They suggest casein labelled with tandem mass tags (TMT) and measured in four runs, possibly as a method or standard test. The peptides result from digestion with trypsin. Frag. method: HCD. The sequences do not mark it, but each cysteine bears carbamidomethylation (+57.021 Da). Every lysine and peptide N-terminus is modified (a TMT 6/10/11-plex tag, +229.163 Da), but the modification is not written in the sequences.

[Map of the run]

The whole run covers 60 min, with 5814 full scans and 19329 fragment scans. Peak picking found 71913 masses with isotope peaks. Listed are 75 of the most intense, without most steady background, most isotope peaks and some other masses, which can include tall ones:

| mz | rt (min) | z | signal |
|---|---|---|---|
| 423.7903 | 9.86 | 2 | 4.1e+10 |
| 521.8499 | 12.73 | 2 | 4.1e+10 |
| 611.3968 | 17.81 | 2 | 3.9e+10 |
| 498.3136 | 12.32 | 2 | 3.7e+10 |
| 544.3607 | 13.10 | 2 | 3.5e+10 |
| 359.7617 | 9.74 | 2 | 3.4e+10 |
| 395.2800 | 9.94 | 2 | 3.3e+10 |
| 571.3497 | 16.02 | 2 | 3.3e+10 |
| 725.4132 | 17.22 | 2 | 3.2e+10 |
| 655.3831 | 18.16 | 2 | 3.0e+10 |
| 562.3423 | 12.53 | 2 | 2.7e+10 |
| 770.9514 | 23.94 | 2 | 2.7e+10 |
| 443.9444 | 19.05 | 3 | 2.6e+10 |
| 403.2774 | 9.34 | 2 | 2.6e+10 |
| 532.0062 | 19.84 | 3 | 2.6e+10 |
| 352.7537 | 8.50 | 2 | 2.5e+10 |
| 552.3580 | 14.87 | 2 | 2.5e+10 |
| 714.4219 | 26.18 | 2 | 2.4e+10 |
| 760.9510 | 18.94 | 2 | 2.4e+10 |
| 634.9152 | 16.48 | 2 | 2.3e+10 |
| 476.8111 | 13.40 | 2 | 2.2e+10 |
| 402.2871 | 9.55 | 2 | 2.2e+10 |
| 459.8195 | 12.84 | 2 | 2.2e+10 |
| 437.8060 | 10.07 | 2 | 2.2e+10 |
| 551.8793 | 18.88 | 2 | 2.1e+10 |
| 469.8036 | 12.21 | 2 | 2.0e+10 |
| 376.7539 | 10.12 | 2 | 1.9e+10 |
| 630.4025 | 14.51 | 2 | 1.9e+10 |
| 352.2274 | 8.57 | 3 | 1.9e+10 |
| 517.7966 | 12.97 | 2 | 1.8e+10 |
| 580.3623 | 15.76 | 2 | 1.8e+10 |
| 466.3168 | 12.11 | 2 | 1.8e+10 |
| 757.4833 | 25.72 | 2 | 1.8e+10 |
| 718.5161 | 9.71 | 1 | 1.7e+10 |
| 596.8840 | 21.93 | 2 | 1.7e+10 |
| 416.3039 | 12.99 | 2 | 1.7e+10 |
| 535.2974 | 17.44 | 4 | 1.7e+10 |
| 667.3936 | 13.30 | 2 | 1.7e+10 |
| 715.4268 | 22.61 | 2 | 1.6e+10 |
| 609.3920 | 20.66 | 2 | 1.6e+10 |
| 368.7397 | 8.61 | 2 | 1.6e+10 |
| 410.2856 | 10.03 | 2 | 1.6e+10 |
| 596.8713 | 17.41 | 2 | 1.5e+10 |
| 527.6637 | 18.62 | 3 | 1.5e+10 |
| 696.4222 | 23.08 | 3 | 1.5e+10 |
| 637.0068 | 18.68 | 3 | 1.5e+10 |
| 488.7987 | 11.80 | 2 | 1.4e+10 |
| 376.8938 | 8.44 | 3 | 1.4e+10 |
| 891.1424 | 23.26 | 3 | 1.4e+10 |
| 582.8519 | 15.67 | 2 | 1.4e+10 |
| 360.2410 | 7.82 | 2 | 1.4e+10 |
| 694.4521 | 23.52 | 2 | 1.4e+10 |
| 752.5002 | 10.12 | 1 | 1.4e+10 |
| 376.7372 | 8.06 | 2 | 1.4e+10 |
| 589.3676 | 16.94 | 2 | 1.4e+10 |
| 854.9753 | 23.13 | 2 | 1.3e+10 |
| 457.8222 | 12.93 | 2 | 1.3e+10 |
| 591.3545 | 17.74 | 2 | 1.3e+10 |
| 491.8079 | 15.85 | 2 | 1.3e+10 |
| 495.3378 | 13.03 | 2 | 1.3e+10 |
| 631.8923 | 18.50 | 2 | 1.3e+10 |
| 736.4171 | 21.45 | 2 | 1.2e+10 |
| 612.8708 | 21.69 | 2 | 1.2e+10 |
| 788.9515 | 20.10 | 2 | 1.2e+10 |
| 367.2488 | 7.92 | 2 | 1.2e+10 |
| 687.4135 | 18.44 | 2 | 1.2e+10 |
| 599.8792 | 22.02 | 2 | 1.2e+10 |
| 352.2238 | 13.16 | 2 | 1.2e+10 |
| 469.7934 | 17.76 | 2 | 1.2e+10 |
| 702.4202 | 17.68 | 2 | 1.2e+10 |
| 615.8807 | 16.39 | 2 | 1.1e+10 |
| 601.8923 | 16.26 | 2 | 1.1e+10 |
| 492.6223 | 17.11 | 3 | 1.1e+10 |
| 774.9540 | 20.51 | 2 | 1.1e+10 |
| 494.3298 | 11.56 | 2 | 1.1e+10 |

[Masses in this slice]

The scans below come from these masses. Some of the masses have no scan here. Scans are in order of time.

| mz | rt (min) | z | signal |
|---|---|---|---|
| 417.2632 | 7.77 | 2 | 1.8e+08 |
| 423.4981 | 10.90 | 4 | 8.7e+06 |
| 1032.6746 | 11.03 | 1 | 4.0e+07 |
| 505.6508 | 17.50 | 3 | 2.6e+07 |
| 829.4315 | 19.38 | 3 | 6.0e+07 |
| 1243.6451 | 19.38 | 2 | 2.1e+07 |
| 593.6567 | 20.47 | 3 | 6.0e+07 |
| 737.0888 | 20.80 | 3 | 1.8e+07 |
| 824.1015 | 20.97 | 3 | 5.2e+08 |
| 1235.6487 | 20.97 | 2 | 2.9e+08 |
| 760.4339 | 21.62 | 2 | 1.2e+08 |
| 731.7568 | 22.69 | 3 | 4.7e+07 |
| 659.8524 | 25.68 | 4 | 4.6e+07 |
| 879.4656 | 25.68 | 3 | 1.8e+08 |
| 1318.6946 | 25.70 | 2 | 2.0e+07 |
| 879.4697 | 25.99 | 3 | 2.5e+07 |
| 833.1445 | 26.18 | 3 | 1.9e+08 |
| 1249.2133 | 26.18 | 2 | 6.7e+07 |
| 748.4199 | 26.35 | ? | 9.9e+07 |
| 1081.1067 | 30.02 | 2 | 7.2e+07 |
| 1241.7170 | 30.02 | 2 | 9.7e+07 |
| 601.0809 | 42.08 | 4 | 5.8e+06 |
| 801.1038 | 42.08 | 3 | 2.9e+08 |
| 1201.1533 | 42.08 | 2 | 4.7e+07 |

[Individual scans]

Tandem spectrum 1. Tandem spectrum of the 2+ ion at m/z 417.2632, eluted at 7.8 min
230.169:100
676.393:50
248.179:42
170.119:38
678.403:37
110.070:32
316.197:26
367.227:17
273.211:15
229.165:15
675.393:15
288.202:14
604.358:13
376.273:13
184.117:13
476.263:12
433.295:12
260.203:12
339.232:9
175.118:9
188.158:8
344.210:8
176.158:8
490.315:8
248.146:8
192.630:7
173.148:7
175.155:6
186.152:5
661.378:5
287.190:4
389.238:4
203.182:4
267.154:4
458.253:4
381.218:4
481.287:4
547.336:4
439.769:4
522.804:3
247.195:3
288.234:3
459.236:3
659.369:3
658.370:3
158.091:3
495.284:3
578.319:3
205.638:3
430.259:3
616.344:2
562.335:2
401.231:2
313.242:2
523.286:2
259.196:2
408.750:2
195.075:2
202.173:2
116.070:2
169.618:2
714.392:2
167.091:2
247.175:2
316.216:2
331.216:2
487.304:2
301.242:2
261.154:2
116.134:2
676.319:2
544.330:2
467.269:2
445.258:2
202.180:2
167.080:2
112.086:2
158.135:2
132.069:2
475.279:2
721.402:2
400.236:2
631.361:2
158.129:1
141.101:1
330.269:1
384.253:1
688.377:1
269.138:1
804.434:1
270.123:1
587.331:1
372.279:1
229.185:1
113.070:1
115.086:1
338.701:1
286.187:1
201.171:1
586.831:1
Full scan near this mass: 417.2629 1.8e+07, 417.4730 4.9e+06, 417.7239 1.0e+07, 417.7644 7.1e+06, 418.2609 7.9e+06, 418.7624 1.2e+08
Sequences that fit: none found

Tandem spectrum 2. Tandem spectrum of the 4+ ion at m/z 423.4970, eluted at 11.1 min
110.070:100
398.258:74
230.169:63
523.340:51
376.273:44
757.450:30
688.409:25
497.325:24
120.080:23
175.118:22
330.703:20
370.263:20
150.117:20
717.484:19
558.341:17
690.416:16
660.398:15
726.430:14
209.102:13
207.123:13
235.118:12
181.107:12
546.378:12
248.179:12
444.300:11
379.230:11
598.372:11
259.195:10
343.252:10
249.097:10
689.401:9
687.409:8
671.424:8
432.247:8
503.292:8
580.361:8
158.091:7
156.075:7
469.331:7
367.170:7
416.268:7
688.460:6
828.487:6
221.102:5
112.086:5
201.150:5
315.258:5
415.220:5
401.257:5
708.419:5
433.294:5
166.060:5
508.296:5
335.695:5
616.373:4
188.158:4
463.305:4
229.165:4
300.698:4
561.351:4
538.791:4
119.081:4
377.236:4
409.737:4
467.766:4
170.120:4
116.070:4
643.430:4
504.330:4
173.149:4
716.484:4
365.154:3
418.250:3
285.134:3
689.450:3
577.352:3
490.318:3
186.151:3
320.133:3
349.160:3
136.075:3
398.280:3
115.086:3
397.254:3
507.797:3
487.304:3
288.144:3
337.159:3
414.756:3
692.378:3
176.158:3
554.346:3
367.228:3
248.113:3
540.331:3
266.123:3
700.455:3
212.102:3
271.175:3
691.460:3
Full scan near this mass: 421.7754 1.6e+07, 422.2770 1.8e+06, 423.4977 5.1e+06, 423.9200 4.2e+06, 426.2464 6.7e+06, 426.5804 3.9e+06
Sequences that fit:
#1 PAVTQHAPHFK - confident
Ions assigned: 376.273 y(1) | 523.340 y(2) | 660.398 y(3) | 330.703 y(3) 2+ | 757.450 y(4) | 379.230 y(4) 2+ | 828.487 y(5) | 398.258 b(2) | 497.325 b(3) | 598.372 b(4) | 726.430 b(5) | 432.247 b(6) 2+ | 467.766 b(7) 2+ | 538.791 y(7)-NH3 2+ | 580.361 b(4)-H2O | 708.419 b(5)-H2O | 370.263 a(2) | 469.331 a(3) | 181.107 internal-HA-CO | 207.123 internal-PH-CO | 209.102 internal-HA | 235.118 internal-PH | 266.123 internal-QH | 285.134 internal-HF | 337.159 internal-QHA | 349.160 internal-TQH-H2O | 367.170 internal-TQH | 110.070 Imm-H | 120.080 Imm-F | 230.169 intact tag

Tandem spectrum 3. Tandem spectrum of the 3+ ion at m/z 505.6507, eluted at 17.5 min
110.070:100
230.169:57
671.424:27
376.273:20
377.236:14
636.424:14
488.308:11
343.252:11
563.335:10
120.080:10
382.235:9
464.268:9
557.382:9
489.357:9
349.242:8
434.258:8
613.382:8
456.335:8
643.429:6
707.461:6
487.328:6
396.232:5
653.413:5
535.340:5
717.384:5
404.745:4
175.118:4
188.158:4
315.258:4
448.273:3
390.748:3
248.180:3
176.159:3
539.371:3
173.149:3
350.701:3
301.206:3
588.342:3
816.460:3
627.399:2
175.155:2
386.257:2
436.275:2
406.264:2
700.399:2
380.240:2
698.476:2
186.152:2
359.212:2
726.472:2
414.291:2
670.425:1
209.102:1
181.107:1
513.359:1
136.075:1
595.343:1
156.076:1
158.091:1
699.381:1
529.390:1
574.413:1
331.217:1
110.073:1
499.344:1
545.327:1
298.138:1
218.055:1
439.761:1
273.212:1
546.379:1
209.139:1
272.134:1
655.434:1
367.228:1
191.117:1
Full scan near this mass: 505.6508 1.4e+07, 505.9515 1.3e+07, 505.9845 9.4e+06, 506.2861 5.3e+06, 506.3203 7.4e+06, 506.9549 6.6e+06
Sequences that fit:
#1 LLTNHAFIK - confident
Ions assigned: 376.273 y(1) | 489.357 y(2) | 636.424 y(3) | 707.461 y(4) | 343.252 b(1) | 456.335 b(2) | 557.382 b(3) | 671.424 b(4) | 404.745 b(5) 2+ | 539.371 b(3)-H2O | 653.413 b(4)-H2O | 396.232 b(5)-NH3 2+ | 315.258 a(1) | 529.390 a(3) | 643.429 a(4) | 181.107 internal-HA-CO | 209.102 internal-HA | 110.070 Imm-H | 120.080 Imm-F | 230.169 intact tag

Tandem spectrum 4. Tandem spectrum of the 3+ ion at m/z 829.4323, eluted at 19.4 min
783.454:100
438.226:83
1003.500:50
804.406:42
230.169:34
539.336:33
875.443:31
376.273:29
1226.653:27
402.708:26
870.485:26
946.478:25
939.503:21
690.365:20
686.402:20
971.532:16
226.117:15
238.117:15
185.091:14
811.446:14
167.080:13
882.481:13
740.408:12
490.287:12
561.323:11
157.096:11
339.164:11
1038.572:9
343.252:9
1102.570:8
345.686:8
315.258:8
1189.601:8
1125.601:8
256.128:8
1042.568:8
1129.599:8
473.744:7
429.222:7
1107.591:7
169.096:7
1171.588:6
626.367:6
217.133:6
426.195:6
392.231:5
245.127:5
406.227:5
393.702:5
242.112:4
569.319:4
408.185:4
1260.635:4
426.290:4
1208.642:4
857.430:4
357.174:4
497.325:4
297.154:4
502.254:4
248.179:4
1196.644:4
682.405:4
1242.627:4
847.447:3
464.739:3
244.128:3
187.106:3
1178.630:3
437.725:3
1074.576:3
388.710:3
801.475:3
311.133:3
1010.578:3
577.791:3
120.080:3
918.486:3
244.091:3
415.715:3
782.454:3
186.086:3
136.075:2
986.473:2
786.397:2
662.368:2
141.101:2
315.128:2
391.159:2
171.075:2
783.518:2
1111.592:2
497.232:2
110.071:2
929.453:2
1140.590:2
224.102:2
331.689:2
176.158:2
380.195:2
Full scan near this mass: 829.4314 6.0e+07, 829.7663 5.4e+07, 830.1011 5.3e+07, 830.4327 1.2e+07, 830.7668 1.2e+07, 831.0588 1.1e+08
Sequences that fit:
#1 IM[+15.9949]AENAAGVSAPSATSPFYK - confident
Ions assigned: 376.273 y(1) | 539.336 y(2) | 686.402 y(3) | 783.454 y(4) | 392.231 y(4) 2+ | 870.485 y(5) | 971.532 y(6) | 1042.568 y(7) | 1129.599 y(8) | 1226.653 y(9) | 343.252 b(1) | 490.287 b(2) | 561.323 b(3) | 690.365 b(4) | 804.406 b(5) | 875.443 b(6) | 946.478 b(7) | 1003.500 b(8) | 1102.570 b(9) | 1189.601 b(10) | 1260.635 b(11) | 1111.592 y(8)-H2O | 1208.642 y(9)-H2O | 426.290 b(2)-CH4SO | 497.325 b(3)-CH4SO | 626.367 b(4)-CH4SO | 740.408 b(5)-CH4SO | 786.397 b(5)-H2O | 811.446 b(6)-CH4SO | 857.430 b(6)-H2O | 882.481 b(7)-CH4SO | 929.453 b(7)-NH3 | 939.503 b(8)-CH4SO | 986.473 b(8)-NH3 | 1038.572 b(9)-CH4SO | 1125.601 b(10)-CH4SO | 1171.588 b(10)-H2O | 1196.644 b(11)-CH4SO | 1242.627 b(11)-H2O | 315.258 a(1) | 662.368 a(4) | 847.447 a(6) | 918.486 a(7) | 1074.576 a(9) | 141.101 internal-AP-CO | 157.096 internal-GV | 167.080 internal-PS-H2O | 169.096 internal-AP | 185.091 internal-PS | 186.086 internal-NA | 187.106 internal-VS | 217.133 internal-PF-CO | 226.117 internal-GVS-H2O | 238.117 internal-SAP-H2O | 244.091 internal-EN | 244.128 internal-GVS | 245.127 internal-PF | 256.128 internal-SAP | 315.128 internal-AEN | 357.174 internal-PSAT | 408.185 internal-PFY | 120.080 Imm-F | 136.075 Imm-Y | 230.169 intact tag

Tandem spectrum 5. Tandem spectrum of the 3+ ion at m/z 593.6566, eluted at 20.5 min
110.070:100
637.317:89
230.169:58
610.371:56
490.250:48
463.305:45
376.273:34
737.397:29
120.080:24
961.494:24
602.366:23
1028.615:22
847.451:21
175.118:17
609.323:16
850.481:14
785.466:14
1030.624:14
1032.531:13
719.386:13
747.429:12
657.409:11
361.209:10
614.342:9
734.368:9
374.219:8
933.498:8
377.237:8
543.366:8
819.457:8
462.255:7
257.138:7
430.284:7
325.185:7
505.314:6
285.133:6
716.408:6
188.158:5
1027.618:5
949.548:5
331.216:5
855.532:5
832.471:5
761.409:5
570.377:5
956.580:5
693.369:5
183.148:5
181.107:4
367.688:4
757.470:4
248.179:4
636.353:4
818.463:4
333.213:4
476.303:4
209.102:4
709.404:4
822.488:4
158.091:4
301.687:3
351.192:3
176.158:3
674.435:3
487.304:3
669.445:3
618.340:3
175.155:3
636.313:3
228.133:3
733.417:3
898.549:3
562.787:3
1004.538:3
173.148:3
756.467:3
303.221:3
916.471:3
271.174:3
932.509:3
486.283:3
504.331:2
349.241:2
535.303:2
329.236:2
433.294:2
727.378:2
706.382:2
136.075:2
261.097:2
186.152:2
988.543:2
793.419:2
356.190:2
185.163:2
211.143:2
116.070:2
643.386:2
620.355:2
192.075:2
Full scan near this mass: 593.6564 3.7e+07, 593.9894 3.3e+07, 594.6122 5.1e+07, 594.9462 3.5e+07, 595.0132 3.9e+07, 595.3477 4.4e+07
Sequences that fit:
#1 MEFPLNAHFSK - confident
Ions assigned: 376.273 y(1) | 463.305 y(2) | 610.371 y(3) | 747.429 y(4) | 374.219 y(4) 2+ | 818.463 y(5) | 932.509 y(6) | 361.209 b(1) | 490.250 b(2) | 637.317 b(3) | 734.368 b(4) | 847.451 b(5) | 961.494 b(6) | 1032.531 b(7) | 636.353 y(9)-H2O 2+ | 333.213 a(1) | 462.255 a(2) | 609.323 a(3) | 819.457 a(5) | 933.498 a(6) | 1004.538 a(7) | 181.107 internal-AH-CO | 183.148 internal-PL-CO | 209.102 internal-AH | 211.143 internal-PL | 228.133 internal-LN | 257.138 internal-HF-CO | 285.133 internal-HF | 325.185 internal-PLN | 110.070 Imm-H | 120.080 Imm-F | 230.169 intact tag

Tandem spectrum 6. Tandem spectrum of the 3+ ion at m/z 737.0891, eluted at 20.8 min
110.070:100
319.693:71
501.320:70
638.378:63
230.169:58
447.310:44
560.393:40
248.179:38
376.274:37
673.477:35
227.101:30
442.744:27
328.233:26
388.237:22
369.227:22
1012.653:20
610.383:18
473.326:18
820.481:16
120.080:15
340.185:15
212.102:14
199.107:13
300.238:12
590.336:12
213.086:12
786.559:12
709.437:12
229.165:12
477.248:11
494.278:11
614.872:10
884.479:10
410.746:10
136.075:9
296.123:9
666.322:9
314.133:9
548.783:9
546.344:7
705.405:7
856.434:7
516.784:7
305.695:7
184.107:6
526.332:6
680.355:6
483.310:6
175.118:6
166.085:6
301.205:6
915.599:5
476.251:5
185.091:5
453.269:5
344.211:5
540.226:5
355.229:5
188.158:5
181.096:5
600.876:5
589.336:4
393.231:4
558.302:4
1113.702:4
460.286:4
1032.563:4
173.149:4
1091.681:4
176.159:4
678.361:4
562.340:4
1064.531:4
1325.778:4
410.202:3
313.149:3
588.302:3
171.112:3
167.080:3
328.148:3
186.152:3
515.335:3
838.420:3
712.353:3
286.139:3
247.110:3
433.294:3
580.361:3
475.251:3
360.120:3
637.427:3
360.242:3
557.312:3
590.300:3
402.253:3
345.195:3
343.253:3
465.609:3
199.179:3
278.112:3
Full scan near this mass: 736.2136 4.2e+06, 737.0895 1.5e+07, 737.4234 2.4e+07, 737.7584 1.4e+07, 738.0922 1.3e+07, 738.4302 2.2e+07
Sequences that fit:
#1 ASIHVM[+15.9949]PDTPEILLAK - confident
Ions assigned: 376.274 y(1) | 447.310 y(2) | 560.393 y(3) | 673.477 y(4) | 786.559 y(5) | 915.599 y(6) | 1012.653 y(7) | 1113.702 y(8) | 614.872 y(9) 2+ | 1325.778 y(10) | 301.205 b(1) | 388.237 b(2) | 501.320 b(3) | 638.378 b(4) | 319.693 b(4) 2+ | 369.227 b(5) 2+ | 884.479 b(6) | 442.744 b(6) 2+ | 548.783 b(8) 2+ | 712.353 b(11) 2+ | 483.310 b(3)-H2O | 820.481 b(6)-CH4SO | 1032.563 b(8)-CH4SO | 590.300 b(9)-H2O 2+ | 360.242 a(2) | 473.326 a(3) | 610.383 a(4) | 171.112 internal-TP-CO | 181.096 internal-TP-H2O | 185.091 internal-PD-CO | 199.107 internal-TP | 213.086 internal-PD | 227.101 internal-PE | 247.110 internal-VM[+15.9949] | 296.123 internal-PDT-H2O | 314.133 internal-PDT | 328.148 internal-TPE | 340.185 internal-PEI | 360.120 internal-M[+15.9949]PD | 453.269 internal-PEIL | 540.226 internal-PDTPE | 110.070 Imm-H | 230.169 intact tag

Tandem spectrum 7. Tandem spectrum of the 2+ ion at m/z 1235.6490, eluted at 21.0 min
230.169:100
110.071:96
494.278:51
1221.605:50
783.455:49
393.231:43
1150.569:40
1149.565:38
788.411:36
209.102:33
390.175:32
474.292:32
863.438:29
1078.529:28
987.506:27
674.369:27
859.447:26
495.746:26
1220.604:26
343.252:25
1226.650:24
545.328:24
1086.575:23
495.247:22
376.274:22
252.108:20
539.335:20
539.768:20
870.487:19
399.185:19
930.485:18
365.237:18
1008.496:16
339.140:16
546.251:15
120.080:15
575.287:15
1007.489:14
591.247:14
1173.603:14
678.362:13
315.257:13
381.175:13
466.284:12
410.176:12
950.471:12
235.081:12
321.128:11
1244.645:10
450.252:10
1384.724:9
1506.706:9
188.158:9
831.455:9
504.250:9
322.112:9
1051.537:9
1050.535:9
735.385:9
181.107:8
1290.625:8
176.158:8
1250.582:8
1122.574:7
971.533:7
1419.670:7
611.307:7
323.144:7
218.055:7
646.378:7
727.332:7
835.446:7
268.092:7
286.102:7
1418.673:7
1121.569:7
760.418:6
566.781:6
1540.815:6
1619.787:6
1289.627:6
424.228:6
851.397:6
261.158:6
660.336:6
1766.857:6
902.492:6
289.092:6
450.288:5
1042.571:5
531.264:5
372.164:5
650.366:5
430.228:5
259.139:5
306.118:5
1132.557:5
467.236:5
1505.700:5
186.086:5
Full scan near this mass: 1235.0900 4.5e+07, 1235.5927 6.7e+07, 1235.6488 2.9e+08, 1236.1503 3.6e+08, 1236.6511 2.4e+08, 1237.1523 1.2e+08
Compared with scan 4, this peptide measures about 15.99 Da lighter. Shared peaks include that scan's b(1), y(1), y(2), y(4), y(5), y(6), y(7) and y(9). Shifted by that mass: scan 4's b(2) to 474.292, b(3) to 545.328, b(4) to 674.369, b(5) to 788.411, b(6) to 859.447.
Sequences that fit:
#1 IMAENAAGVSAPSATSPFYK - confident
Ions assigned: 376.274 y(1) | 539.335 y(2) | 783.455 y(4) | 870.487 y(5) | 971.533 y(6) | 1042.571 y(7) | 1226.650 y(9) | 1384.724 y(11) | 1540.815 y(13) | 343.252 b(1) | 474.292 b(2) | 545.328 b(3) | 674.369 b(4) | 788.411 b(5) | 859.447 b(6) | 930.485 b(7) | 987.506 b(8) | 1086.575 b(9) | 1173.603 b(10) | 1244.645 b(11) | 315.257 a(1) | 646.378 a(4) | 760.418 a(5) | 831.455 a(6) | 902.492 a(7) | 120.080 Imm-F | 230.169 intact tag

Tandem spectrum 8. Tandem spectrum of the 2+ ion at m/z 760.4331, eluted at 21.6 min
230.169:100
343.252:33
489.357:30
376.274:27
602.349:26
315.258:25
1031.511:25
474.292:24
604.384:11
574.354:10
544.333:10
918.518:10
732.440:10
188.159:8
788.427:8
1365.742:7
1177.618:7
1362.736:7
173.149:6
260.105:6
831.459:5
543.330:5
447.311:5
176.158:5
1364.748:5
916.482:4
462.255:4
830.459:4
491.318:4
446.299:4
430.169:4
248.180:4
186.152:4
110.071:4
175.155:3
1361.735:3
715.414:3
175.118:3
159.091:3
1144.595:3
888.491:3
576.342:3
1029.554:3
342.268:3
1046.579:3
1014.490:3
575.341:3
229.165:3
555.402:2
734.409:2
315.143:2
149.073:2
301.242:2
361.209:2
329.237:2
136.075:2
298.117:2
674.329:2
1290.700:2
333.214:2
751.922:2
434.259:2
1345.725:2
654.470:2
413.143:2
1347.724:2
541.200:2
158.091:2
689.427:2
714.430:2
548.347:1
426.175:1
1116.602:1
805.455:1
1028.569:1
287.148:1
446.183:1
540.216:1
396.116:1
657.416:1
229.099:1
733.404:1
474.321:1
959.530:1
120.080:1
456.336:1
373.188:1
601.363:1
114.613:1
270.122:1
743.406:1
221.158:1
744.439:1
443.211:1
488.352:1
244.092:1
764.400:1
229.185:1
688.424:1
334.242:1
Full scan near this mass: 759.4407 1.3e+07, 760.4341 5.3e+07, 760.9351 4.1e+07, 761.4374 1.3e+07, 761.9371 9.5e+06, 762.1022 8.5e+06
Sequences that fit:
#1 IMQWQDIK - confident
Ions assigned: 376.274 y(1) | 489.357 y(2) | 604.384 y(3) | 732.440 y(4) | 918.518 y(5) | 1046.579 y(6) | 1177.618 y(7) | 343.252 b(1) | 474.292 b(2) | 602.349 b(3) | 788.427 b(4) | 916.482 b(5) | 1031.511 b(6) | 1144.595 b(7) | 714.430 y(4)-H2O | 715.414 y(4)-NH3 | 1028.569 y(6)-H2O | 1029.554 y(6)-NH3 | 1014.490 b(6)-NH3 | 315.258 a(1) | 446.299 a(2) | 574.354 a(3) | 888.491 a(5) | 1116.602 a(7) | 751.922 p-NH3 2+ | 244.092 internal-QD | 260.105 internal-MQ | 287.148 internal-QW-CO | 315.143 internal-QW | 430.169 internal-WQD | 446.183 internal-MQW | 159.091 Imm-W | 230.169 intact tag

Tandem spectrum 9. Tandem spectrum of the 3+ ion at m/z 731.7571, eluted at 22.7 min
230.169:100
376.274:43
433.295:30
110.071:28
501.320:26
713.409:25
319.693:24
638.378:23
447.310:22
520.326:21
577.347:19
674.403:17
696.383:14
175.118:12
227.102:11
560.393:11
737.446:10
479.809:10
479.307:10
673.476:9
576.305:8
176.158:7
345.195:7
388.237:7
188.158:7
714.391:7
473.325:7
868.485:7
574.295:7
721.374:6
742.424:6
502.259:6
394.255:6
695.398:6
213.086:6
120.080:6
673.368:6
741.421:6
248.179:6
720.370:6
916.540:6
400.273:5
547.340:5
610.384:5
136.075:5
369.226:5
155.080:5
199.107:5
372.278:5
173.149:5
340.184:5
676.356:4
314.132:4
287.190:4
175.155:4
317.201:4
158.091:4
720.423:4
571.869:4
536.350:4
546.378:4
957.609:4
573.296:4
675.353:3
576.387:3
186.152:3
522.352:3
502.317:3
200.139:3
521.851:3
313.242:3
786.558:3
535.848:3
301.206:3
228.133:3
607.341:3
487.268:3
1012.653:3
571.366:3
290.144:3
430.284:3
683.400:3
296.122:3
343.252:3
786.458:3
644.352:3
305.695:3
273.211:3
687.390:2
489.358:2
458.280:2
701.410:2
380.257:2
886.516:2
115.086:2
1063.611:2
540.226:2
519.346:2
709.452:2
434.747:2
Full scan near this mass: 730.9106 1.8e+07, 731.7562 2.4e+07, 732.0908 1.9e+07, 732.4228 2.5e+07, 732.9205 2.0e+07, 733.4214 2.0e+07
Compared with scan 6, this peptide measures about 16.00 Da lighter. Shared peaks include that scan's b(4) 2+, b(5) 2+, y(1), y(2), y(3), y(4), y(5) and y(7). Shifted by that mass, divided by the ion's charge: scan 6's b(6) to 868.485, b(6) 2+ to 434.747.
Sequences that fit:
#1 ASIHVMPDTPEILLAK - confident
Ions assigned: 376.274 y(1) | 447.310 y(2) | 560.393 y(3) | 673.476 y(4) | 786.558 y(5) | 1012.653 y(7) | 301.206 b(1) | 388.237 b(2) | 501.320 b(3) | 638.378 b(4) | 319.693 b(4) 2+ | 737.446 b(5) | 369.226 b(5) 2+ | 868.485 b(6) | 434.747 b(6) 2+ | 430.284 y(2)-NH3 | 273.211 a(1) | 473.325 a(3) | 610.384 a(4) | 709.452 a(5) | 296.122 internal-PDT-H2O | 314.132 internal-PDT | 340.184 internal-PEI | 540.226 internal-PDTPE | 110.071 Imm-H | 230.169 intact tag

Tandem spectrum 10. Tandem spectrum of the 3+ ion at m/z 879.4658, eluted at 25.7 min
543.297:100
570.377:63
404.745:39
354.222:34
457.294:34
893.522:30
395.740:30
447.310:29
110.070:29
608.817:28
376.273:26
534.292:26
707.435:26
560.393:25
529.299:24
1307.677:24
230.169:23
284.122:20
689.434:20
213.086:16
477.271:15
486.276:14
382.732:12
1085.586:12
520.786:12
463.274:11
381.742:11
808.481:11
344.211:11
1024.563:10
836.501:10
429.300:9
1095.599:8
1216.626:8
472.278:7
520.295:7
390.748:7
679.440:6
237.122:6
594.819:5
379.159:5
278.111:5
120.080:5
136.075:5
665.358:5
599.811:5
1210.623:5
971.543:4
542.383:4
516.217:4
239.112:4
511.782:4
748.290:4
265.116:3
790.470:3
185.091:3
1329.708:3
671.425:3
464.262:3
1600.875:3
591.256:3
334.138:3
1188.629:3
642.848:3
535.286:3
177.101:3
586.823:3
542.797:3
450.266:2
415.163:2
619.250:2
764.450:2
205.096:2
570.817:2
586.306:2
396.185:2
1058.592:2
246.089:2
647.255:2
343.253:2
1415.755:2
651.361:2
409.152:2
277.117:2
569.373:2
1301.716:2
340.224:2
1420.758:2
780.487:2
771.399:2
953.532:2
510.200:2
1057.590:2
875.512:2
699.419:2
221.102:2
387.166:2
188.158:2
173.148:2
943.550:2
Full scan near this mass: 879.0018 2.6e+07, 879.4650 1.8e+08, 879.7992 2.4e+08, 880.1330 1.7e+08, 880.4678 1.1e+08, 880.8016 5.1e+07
Sequences that fit:
#1 NIIHTYNMLPDAMGFELAK - confident
Ions assigned: 376.273 y(1) | 447.310 y(2) | 560.393 y(3) | 689.434 y(4) | 836.501 y(5) | 893.522 y(6) | 1024.563 y(7) | 1095.599 y(8) | 1210.623 y(9) | 1307.677 y(10) | 1420.758 y(11) | 344.211 b(1) | 457.294 b(2) | 570.377 b(3) | 707.435 b(4) | 354.222 b(4) 2+ | 808.481 b(5) | 404.745 b(5) 2+ | 971.543 b(6) | 486.276 b(6) 2+ | 1085.586 b(7) | 543.297 b(7) 2+ | 1216.626 b(8) | 608.817 b(8) 2+ | 1329.708 b(9) | 665.358 b(9) 2+ | 771.399 b(11) 2+ | 671.425 y(4)-H2O | 875.512 y(6)-H2O | 790.470 b(5)-H2O | 395.740 b(5)-H2O 2+ | 953.532 b(6)-H2O | 477.271 b(6)-H2O 2+ | 534.292 b(7)-H2O 2+ | 599.811 b(8)-H2O 2+ | 429.300 a(2) | 542.383 a(3) | 679.440 a(4) | 780.487 a(5) | 943.550 a(6) | 1057.590 a(7) | 1188.629 a(8) | 1301.716 a(9) | 177.101 internal-GF-CO | 185.091 internal-PD-CO | 205.096 internal-GF | 213.086 internal-PD | 221.102 internal-HT-H2O | 237.122 internal-TY-CO | 239.112 internal-HT | 246.089 internal-NM | 265.116 internal-TY | 277.117 internal-FE | 278.111 internal-YN | 284.122 internal-PDA | 334.138 internal-GFE | 379.159 internal-TYN | 409.152 internal-YNM | 415.163 internal-PDAM | 510.200 internal-TYNM | 516.217 internal-HTYN | 619.250 internal-PDAMGF | 110.070 Imm-H | 120.080 Imm-F | 136.075 Imm-Y | 230.169 intact tag | 1058.592 a(7) 13C

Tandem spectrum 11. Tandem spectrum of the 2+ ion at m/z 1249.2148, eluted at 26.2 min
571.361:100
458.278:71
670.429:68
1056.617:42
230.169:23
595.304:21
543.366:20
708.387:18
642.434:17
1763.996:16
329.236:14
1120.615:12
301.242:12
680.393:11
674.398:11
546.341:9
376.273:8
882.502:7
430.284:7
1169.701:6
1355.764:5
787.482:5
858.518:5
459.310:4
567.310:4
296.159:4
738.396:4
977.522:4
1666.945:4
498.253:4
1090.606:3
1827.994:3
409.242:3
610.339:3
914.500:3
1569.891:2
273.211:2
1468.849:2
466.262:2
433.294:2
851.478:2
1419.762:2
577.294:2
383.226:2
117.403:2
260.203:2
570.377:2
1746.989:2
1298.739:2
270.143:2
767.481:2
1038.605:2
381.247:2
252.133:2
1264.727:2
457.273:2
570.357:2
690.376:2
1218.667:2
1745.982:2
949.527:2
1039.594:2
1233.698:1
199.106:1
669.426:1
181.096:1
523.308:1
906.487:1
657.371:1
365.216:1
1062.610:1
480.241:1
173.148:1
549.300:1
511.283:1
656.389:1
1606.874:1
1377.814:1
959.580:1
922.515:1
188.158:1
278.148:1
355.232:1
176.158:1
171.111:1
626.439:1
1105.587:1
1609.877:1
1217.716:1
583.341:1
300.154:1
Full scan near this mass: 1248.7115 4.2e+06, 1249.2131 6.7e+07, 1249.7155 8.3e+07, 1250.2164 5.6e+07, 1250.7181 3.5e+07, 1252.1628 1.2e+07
Sequences that fit:
#1 VELVPPTLGEIPTAIQSM[+15.9949]K - confident
Ions assigned: 376.273 y(1) | 523.308 y(2) | 610.339 y(3) | 738.396 y(4) | 851.478 y(5) | 922.515 y(6) | 1120.615 y(8) | 1233.698 y(9) | 1419.762 y(11) | 1827.994 y(15) | 914.500 y(15) 2+ | 329.236 b(1) | 458.278 b(2) | 571.361 b(3) | 670.429 b(4) | 767.481 b(5) | 1264.727 b(10) | 1377.814 b(11) | 459.310 y(2)-CH4SO | 546.341 y(3)-CH4SO | 674.398 y(4)-CH4SO | 787.482 y(5)-CH4SO | 858.518 y(6)-CH4SO | 1056.617 y(8)-CH4SO | 1169.701 y(9)-CH4SO | 1298.739 y(10)-CH4SO | 1355.764 y(11)-CH4SO | 1468.849 y(12)-CH4SO | 1569.891 y(13)-CH4SO | 1666.945 y(14)-CH4SO | 1763.996 y(15)-CH4SO | 882.502 y(15)-CH4SO 2+ | 301.242 a(1) | 430.284 a(2) | 543.366 a(3) | 642.434 a(4) | 171.111 internal-LG | 181.096 internal-PT-H2O | 199.106 internal-PT | 252.133 internal-PTA-H2O | 270.143 internal-PTA | 278.148 internal-PPT-H2O | 296.159 internal-PPT | 300.154 internal-LGE | 383.226 internal-IPTA | 409.242 internal-PPTL | 466.262 internal-PPTLG | 498.253 internal-PTLGE | 511.283 internal-PTAIQ | 595.304 internal-PPTLGE | 230.169 intact tag

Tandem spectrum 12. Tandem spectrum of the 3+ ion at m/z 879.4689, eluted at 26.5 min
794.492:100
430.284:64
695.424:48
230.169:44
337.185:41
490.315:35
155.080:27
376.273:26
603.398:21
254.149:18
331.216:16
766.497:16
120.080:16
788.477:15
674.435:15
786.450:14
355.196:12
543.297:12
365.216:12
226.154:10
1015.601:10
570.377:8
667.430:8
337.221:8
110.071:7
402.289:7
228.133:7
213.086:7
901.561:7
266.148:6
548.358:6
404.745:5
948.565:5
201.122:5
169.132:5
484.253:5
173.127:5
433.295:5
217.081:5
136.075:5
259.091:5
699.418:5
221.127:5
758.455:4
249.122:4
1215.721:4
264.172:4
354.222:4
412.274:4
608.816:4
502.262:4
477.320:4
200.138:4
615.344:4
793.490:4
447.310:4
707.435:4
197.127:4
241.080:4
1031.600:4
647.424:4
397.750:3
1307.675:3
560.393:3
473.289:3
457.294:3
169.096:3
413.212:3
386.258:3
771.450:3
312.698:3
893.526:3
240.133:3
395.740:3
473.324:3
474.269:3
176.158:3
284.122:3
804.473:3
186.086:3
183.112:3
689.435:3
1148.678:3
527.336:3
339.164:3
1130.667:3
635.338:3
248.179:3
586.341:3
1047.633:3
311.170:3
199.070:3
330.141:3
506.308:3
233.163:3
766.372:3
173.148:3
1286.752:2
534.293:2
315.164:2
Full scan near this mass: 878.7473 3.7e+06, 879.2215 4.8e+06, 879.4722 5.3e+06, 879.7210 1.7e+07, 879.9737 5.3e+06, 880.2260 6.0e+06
The same precursor as scan 10. The peaks in common include scan 10's b(7) 2+, b(8) 2+, y(1), y(2), y(3), y(4), y(6) and y(10).
Sequences that fit:
#1 NIIHTYNMLPDAMGFELAK - confident
Ions assigned: 376.273 y(1) | 447.310 y(2) | 560.393 y(3) | 689.435 y(4) | 893.526 y(6) | 1307.675 y(10) | 457.294 b(2) | 570.377 b(3) | 707.435 b(4) | 354.222 b(4) 2+ | 404.745 b(5) 2+ | 543.297 b(7) 2+ | 608.816 b(8) 2+ | 430.284 y(2)-NH3 | 395.740 b(5)-H2O 2+ | 534.293 b(7)-H2O 2+ | 284.122 internal-PDA | 110.071 Imm-H | 120.080 Imm-F | 136.075 Imm-Y | 230.169 intact tag

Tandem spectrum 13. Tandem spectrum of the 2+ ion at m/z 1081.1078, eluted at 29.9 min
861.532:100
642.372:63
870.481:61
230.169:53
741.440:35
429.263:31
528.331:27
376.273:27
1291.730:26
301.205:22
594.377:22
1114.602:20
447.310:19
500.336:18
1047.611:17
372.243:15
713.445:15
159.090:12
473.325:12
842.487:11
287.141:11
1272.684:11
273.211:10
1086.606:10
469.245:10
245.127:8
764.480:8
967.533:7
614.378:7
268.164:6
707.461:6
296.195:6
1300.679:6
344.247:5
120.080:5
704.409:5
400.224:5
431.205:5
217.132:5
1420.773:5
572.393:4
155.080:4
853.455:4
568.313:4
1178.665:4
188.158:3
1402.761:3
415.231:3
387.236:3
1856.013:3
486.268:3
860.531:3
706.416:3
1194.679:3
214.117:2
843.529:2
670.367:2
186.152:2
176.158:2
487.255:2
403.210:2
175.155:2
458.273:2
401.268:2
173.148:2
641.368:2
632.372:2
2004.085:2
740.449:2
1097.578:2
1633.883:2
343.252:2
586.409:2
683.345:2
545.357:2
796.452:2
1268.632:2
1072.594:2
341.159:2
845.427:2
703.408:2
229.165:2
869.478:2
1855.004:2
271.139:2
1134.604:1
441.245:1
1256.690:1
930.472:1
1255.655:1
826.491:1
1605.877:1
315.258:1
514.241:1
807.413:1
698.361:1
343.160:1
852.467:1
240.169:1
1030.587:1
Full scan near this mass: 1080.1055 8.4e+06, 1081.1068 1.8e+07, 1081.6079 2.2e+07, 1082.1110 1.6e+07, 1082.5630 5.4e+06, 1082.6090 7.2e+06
Sequences that fit:
#1 AAGVNVEPFWPGLFAK - confident
Ions assigned: 376.273 y(1) | 447.310 y(2) | 594.377 y(3) | 707.461 y(4) | 764.480 y(5) | 861.532 y(6) | 1047.611 y(7) | 1194.679 y(8) | 1291.730 y(9) | 1420.773 y(10) | 1633.883 y(12) | 301.205 b(1) | 372.243 b(2) | 429.263 b(3) | 528.331 b(4) | 642.372 b(5) | 741.440 b(6) | 870.481 b(7) | 967.533 b(8) | 1114.602 b(9) | 1300.679 b(10) | 1030.587 y(7)-NH3 | 1402.761 y(10)-H2O | 852.467 b(7)-H2O | 853.455 b(7)-NH3 | 1097.578 b(9)-NH3 | 273.211 a(1) | 344.247 a(2) | 401.268 a(3) | 500.336 a(4) | 614.378 a(5) | 713.445 a(6) | 842.487 a(7) | 1086.606 a(9) | 1272.684 a(10) | 1072.594 p-NH3 2+ | 155.080 internal-PG | 214.117 internal-VN | 217.132 internal-PF-CO | 245.127 internal-PF | 268.164 internal-PGL | 271.139 internal-GVN | 341.159 internal-WPG | 343.160 internal-NVE | 415.231 internal-PGLF | 431.205 internal-PFW | 486.268 internal-PGLFA | 698.361 internal-PFWPGL | 120.080 Imm-F | 159.090 Imm-W | 230.169 intact tag

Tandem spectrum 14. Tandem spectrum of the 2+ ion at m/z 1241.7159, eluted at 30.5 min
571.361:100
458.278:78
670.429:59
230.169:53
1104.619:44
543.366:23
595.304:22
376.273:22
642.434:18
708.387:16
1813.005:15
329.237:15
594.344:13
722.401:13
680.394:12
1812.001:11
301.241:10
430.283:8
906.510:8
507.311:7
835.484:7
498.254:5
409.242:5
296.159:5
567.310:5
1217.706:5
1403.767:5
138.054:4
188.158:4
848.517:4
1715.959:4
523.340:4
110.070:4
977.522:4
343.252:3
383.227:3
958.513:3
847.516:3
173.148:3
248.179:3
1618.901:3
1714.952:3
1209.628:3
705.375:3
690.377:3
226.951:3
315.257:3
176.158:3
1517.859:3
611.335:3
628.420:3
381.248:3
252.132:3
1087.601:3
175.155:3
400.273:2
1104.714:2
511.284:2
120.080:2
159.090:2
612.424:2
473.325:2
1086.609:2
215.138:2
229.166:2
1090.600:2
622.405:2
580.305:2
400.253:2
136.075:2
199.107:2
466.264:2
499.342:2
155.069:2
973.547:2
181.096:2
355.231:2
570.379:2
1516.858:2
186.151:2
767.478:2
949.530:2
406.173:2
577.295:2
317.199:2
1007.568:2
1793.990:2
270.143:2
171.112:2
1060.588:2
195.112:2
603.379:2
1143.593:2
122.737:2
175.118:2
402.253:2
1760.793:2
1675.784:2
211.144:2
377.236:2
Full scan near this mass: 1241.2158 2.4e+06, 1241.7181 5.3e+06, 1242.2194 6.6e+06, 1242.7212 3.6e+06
Sequences that fit:
#1 VELVPPTLGEIPTAIQSMK via the M+1 peak - confident
Ions assigned: 376.273 y(1) | 507.311 y(2) | 594.344 y(3) | 722.401 y(4) | 835.484 y(5) | 1007.568 y(7) | 1104.619 y(8) | 1217.706 y(9) | 1403.767 y(11) | 1516.858 y(12) | 1714.952 y(14) | 1812.001 y(15) | 329.237 b(1) | 458.278 b(2) | 571.361 b(3) | 670.429 b(4) | 767.478 b(5) | 705.375 y(4)-NH3 | 1086.609 y(8)-H2O | 1087.601 y(8)-NH3 | 1793.990 y(15)-H2O | 301.241 a(1) | 430.283 a(2) | 543.366 a(3) | 642.434 a(4) | 171.112 internal-LG | 181.096 internal-PT-H2O | 195.112 internal-PP | 199.107 internal-PT | 211.144 internal-IP | 215.138 internal-TL | 252.132 internal-PTA-H2O | 270.143 internal-PTA | 296.159 internal-PPT | 383.227 internal-IPTA | 409.242 internal-PPTL | 466.264 internal-PPTLG | 498.254 internal-PTLGE | 511.284 internal-PTAIQ | 595.304 internal-PPTLGE | 611.335 internal-PTLGEI | 230.169 intact tag | 1517.859 y(12) 13C | 1715.959 y(14) 13C | 1813.005 y(15) 13C

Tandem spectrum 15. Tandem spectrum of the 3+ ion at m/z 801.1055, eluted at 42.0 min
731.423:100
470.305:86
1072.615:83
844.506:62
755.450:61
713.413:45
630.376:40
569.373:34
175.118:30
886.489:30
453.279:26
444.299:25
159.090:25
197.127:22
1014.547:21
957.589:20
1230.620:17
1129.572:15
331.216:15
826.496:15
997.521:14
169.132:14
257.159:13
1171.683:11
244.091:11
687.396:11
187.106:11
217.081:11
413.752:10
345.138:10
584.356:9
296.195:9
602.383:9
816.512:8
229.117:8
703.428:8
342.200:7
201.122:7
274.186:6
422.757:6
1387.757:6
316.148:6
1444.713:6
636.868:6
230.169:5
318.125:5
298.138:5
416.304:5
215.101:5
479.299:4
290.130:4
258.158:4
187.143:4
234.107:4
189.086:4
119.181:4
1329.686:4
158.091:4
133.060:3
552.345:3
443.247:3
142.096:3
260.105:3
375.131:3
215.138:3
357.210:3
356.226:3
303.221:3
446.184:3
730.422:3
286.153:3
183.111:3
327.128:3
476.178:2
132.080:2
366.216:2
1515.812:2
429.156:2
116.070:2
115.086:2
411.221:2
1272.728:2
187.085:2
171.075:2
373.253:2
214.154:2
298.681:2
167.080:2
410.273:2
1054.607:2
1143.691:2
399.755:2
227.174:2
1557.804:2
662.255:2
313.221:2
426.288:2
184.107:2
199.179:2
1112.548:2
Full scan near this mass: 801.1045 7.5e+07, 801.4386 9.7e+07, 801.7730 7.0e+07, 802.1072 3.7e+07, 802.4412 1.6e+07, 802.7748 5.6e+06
Sequences that fit:
#1 TLWTILDVTDQMWVPVVR - confident
Ions assigned: 175.118 y(1) | 274.186 y(2) | 373.253 y(3) | 470.305 y(4) | 569.373 y(5) | 755.450 y(6) | 886.489 y(7) | 1014.547 y(8) | 1129.572 y(9) | 1230.620 y(10) | 1329.686 y(11) | 1444.713 y(12) | 1557.804 y(13) | 331.216 b(1) | 444.299 b(2) | 630.376 b(3) | 731.423 b(4) | 844.506 b(5) | 957.589 b(6) | 1072.615 b(7) | 1171.683 b(8) | 1272.728 b(9) | 1387.757 b(10) | 1515.812 b(11) | 158.091 y(1)-NH3 | 257.159 y(2)-NH3 | 356.226 y(3)-NH3 | 453.279 y(4)-NH3 | 552.345 y(5)-NH3 | 997.521 y(8)-NH3 | 1112.548 y(9)-NH3 | 426.288 b(2)-H2O | 713.413 b(4)-H2O | 826.496 b(5)-H2O | 1054.607 b(7)-H2O | 303.221 a(1) | 416.304 a(2) | 602.383 a(3) | 703.428 a(4) | 816.512 a(5) | 1143.691 a(8) | 169.132 internal-VP-CO | 183.111 internal-VT-H2O | 187.106 internal-DV-CO | 187.143 internal-TI-CO | 189.086 internal-TD-CO | 197.127 internal-VP | 199.179 internal-IL-CO | 201.122 internal-VT | 215.101 internal-DV | 215.138 internal-TI | 217.081 internal-TD | 227.174 internal-IL | 229.117 internal-LD | 244.091 internal-DQ | 258.158 internal-WV-CO | 260.105 internal-QM | 286.153 internal-WV | 290.130 internal-MW-CO | 296.195 internal-VPV | 298.138 internal-DVT-H2O | 316.148 internal-DVT | 318.125 internal-MW | 327.128 internal-TDQ-H2O | 342.200 internal-ILD | 345.138 internal-TDQ | 375.131 internal-DQM | 443.247 internal-TILD | 446.184 internal-QMW | 476.178 internal-TDQM | 159.090 Imm-W | 230.169 intact tag

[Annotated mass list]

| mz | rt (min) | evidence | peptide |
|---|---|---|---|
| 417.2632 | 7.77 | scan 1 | unassigned |
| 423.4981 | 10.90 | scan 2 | PAVTQHAPHFK |
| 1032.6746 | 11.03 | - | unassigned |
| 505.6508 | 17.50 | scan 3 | LLTNHAFIK |
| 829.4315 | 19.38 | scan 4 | IM[+15.9949]AENAAGVSAPSATSPFYK |
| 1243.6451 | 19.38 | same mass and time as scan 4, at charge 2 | IM[+15.9949]AENAAGVSAPSATSPFYK |
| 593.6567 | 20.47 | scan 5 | MEFPLNAHFSK |
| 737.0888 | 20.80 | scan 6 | ASIHVM[+15.9949]PDTPEILLAK |
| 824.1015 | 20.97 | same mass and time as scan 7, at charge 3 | IMAENAAGVSAPSATSPFYK |
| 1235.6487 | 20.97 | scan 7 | IMAENAAGVSAPSATSPFYK |
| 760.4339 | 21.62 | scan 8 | IMQWQDIK |
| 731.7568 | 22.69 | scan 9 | ASIHVMPDTPEILLAK |
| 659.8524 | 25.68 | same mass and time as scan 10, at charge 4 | NIIHTYNMLPDAMGFELAK |
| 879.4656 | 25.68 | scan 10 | NIIHTYNMLPDAMGFELAK |
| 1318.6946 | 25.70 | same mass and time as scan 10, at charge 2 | NIIHTYNMLPDAMGFELAK |
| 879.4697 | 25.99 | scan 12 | NIIHTYNMLPDAMGFELAK |
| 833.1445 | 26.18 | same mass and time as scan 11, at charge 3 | VELVPPTLGEIPTAIQSM[+15.9949]K |
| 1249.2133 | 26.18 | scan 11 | VELVPPTLGEIPTAIQSM[+15.9949]K |
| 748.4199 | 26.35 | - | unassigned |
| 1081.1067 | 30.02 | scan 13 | AAGVNVEPFWPGLFAK |
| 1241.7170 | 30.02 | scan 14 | VELVPPTLGEIPTAIQSMK via the M+1 peak |
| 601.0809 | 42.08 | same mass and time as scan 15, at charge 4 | TLWTILDVTDQMWVPVVR |
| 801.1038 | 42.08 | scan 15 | TLWTILDVTDQMWVPVVR |
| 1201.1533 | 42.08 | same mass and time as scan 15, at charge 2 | TLWTILDVTDQMWVPVVR |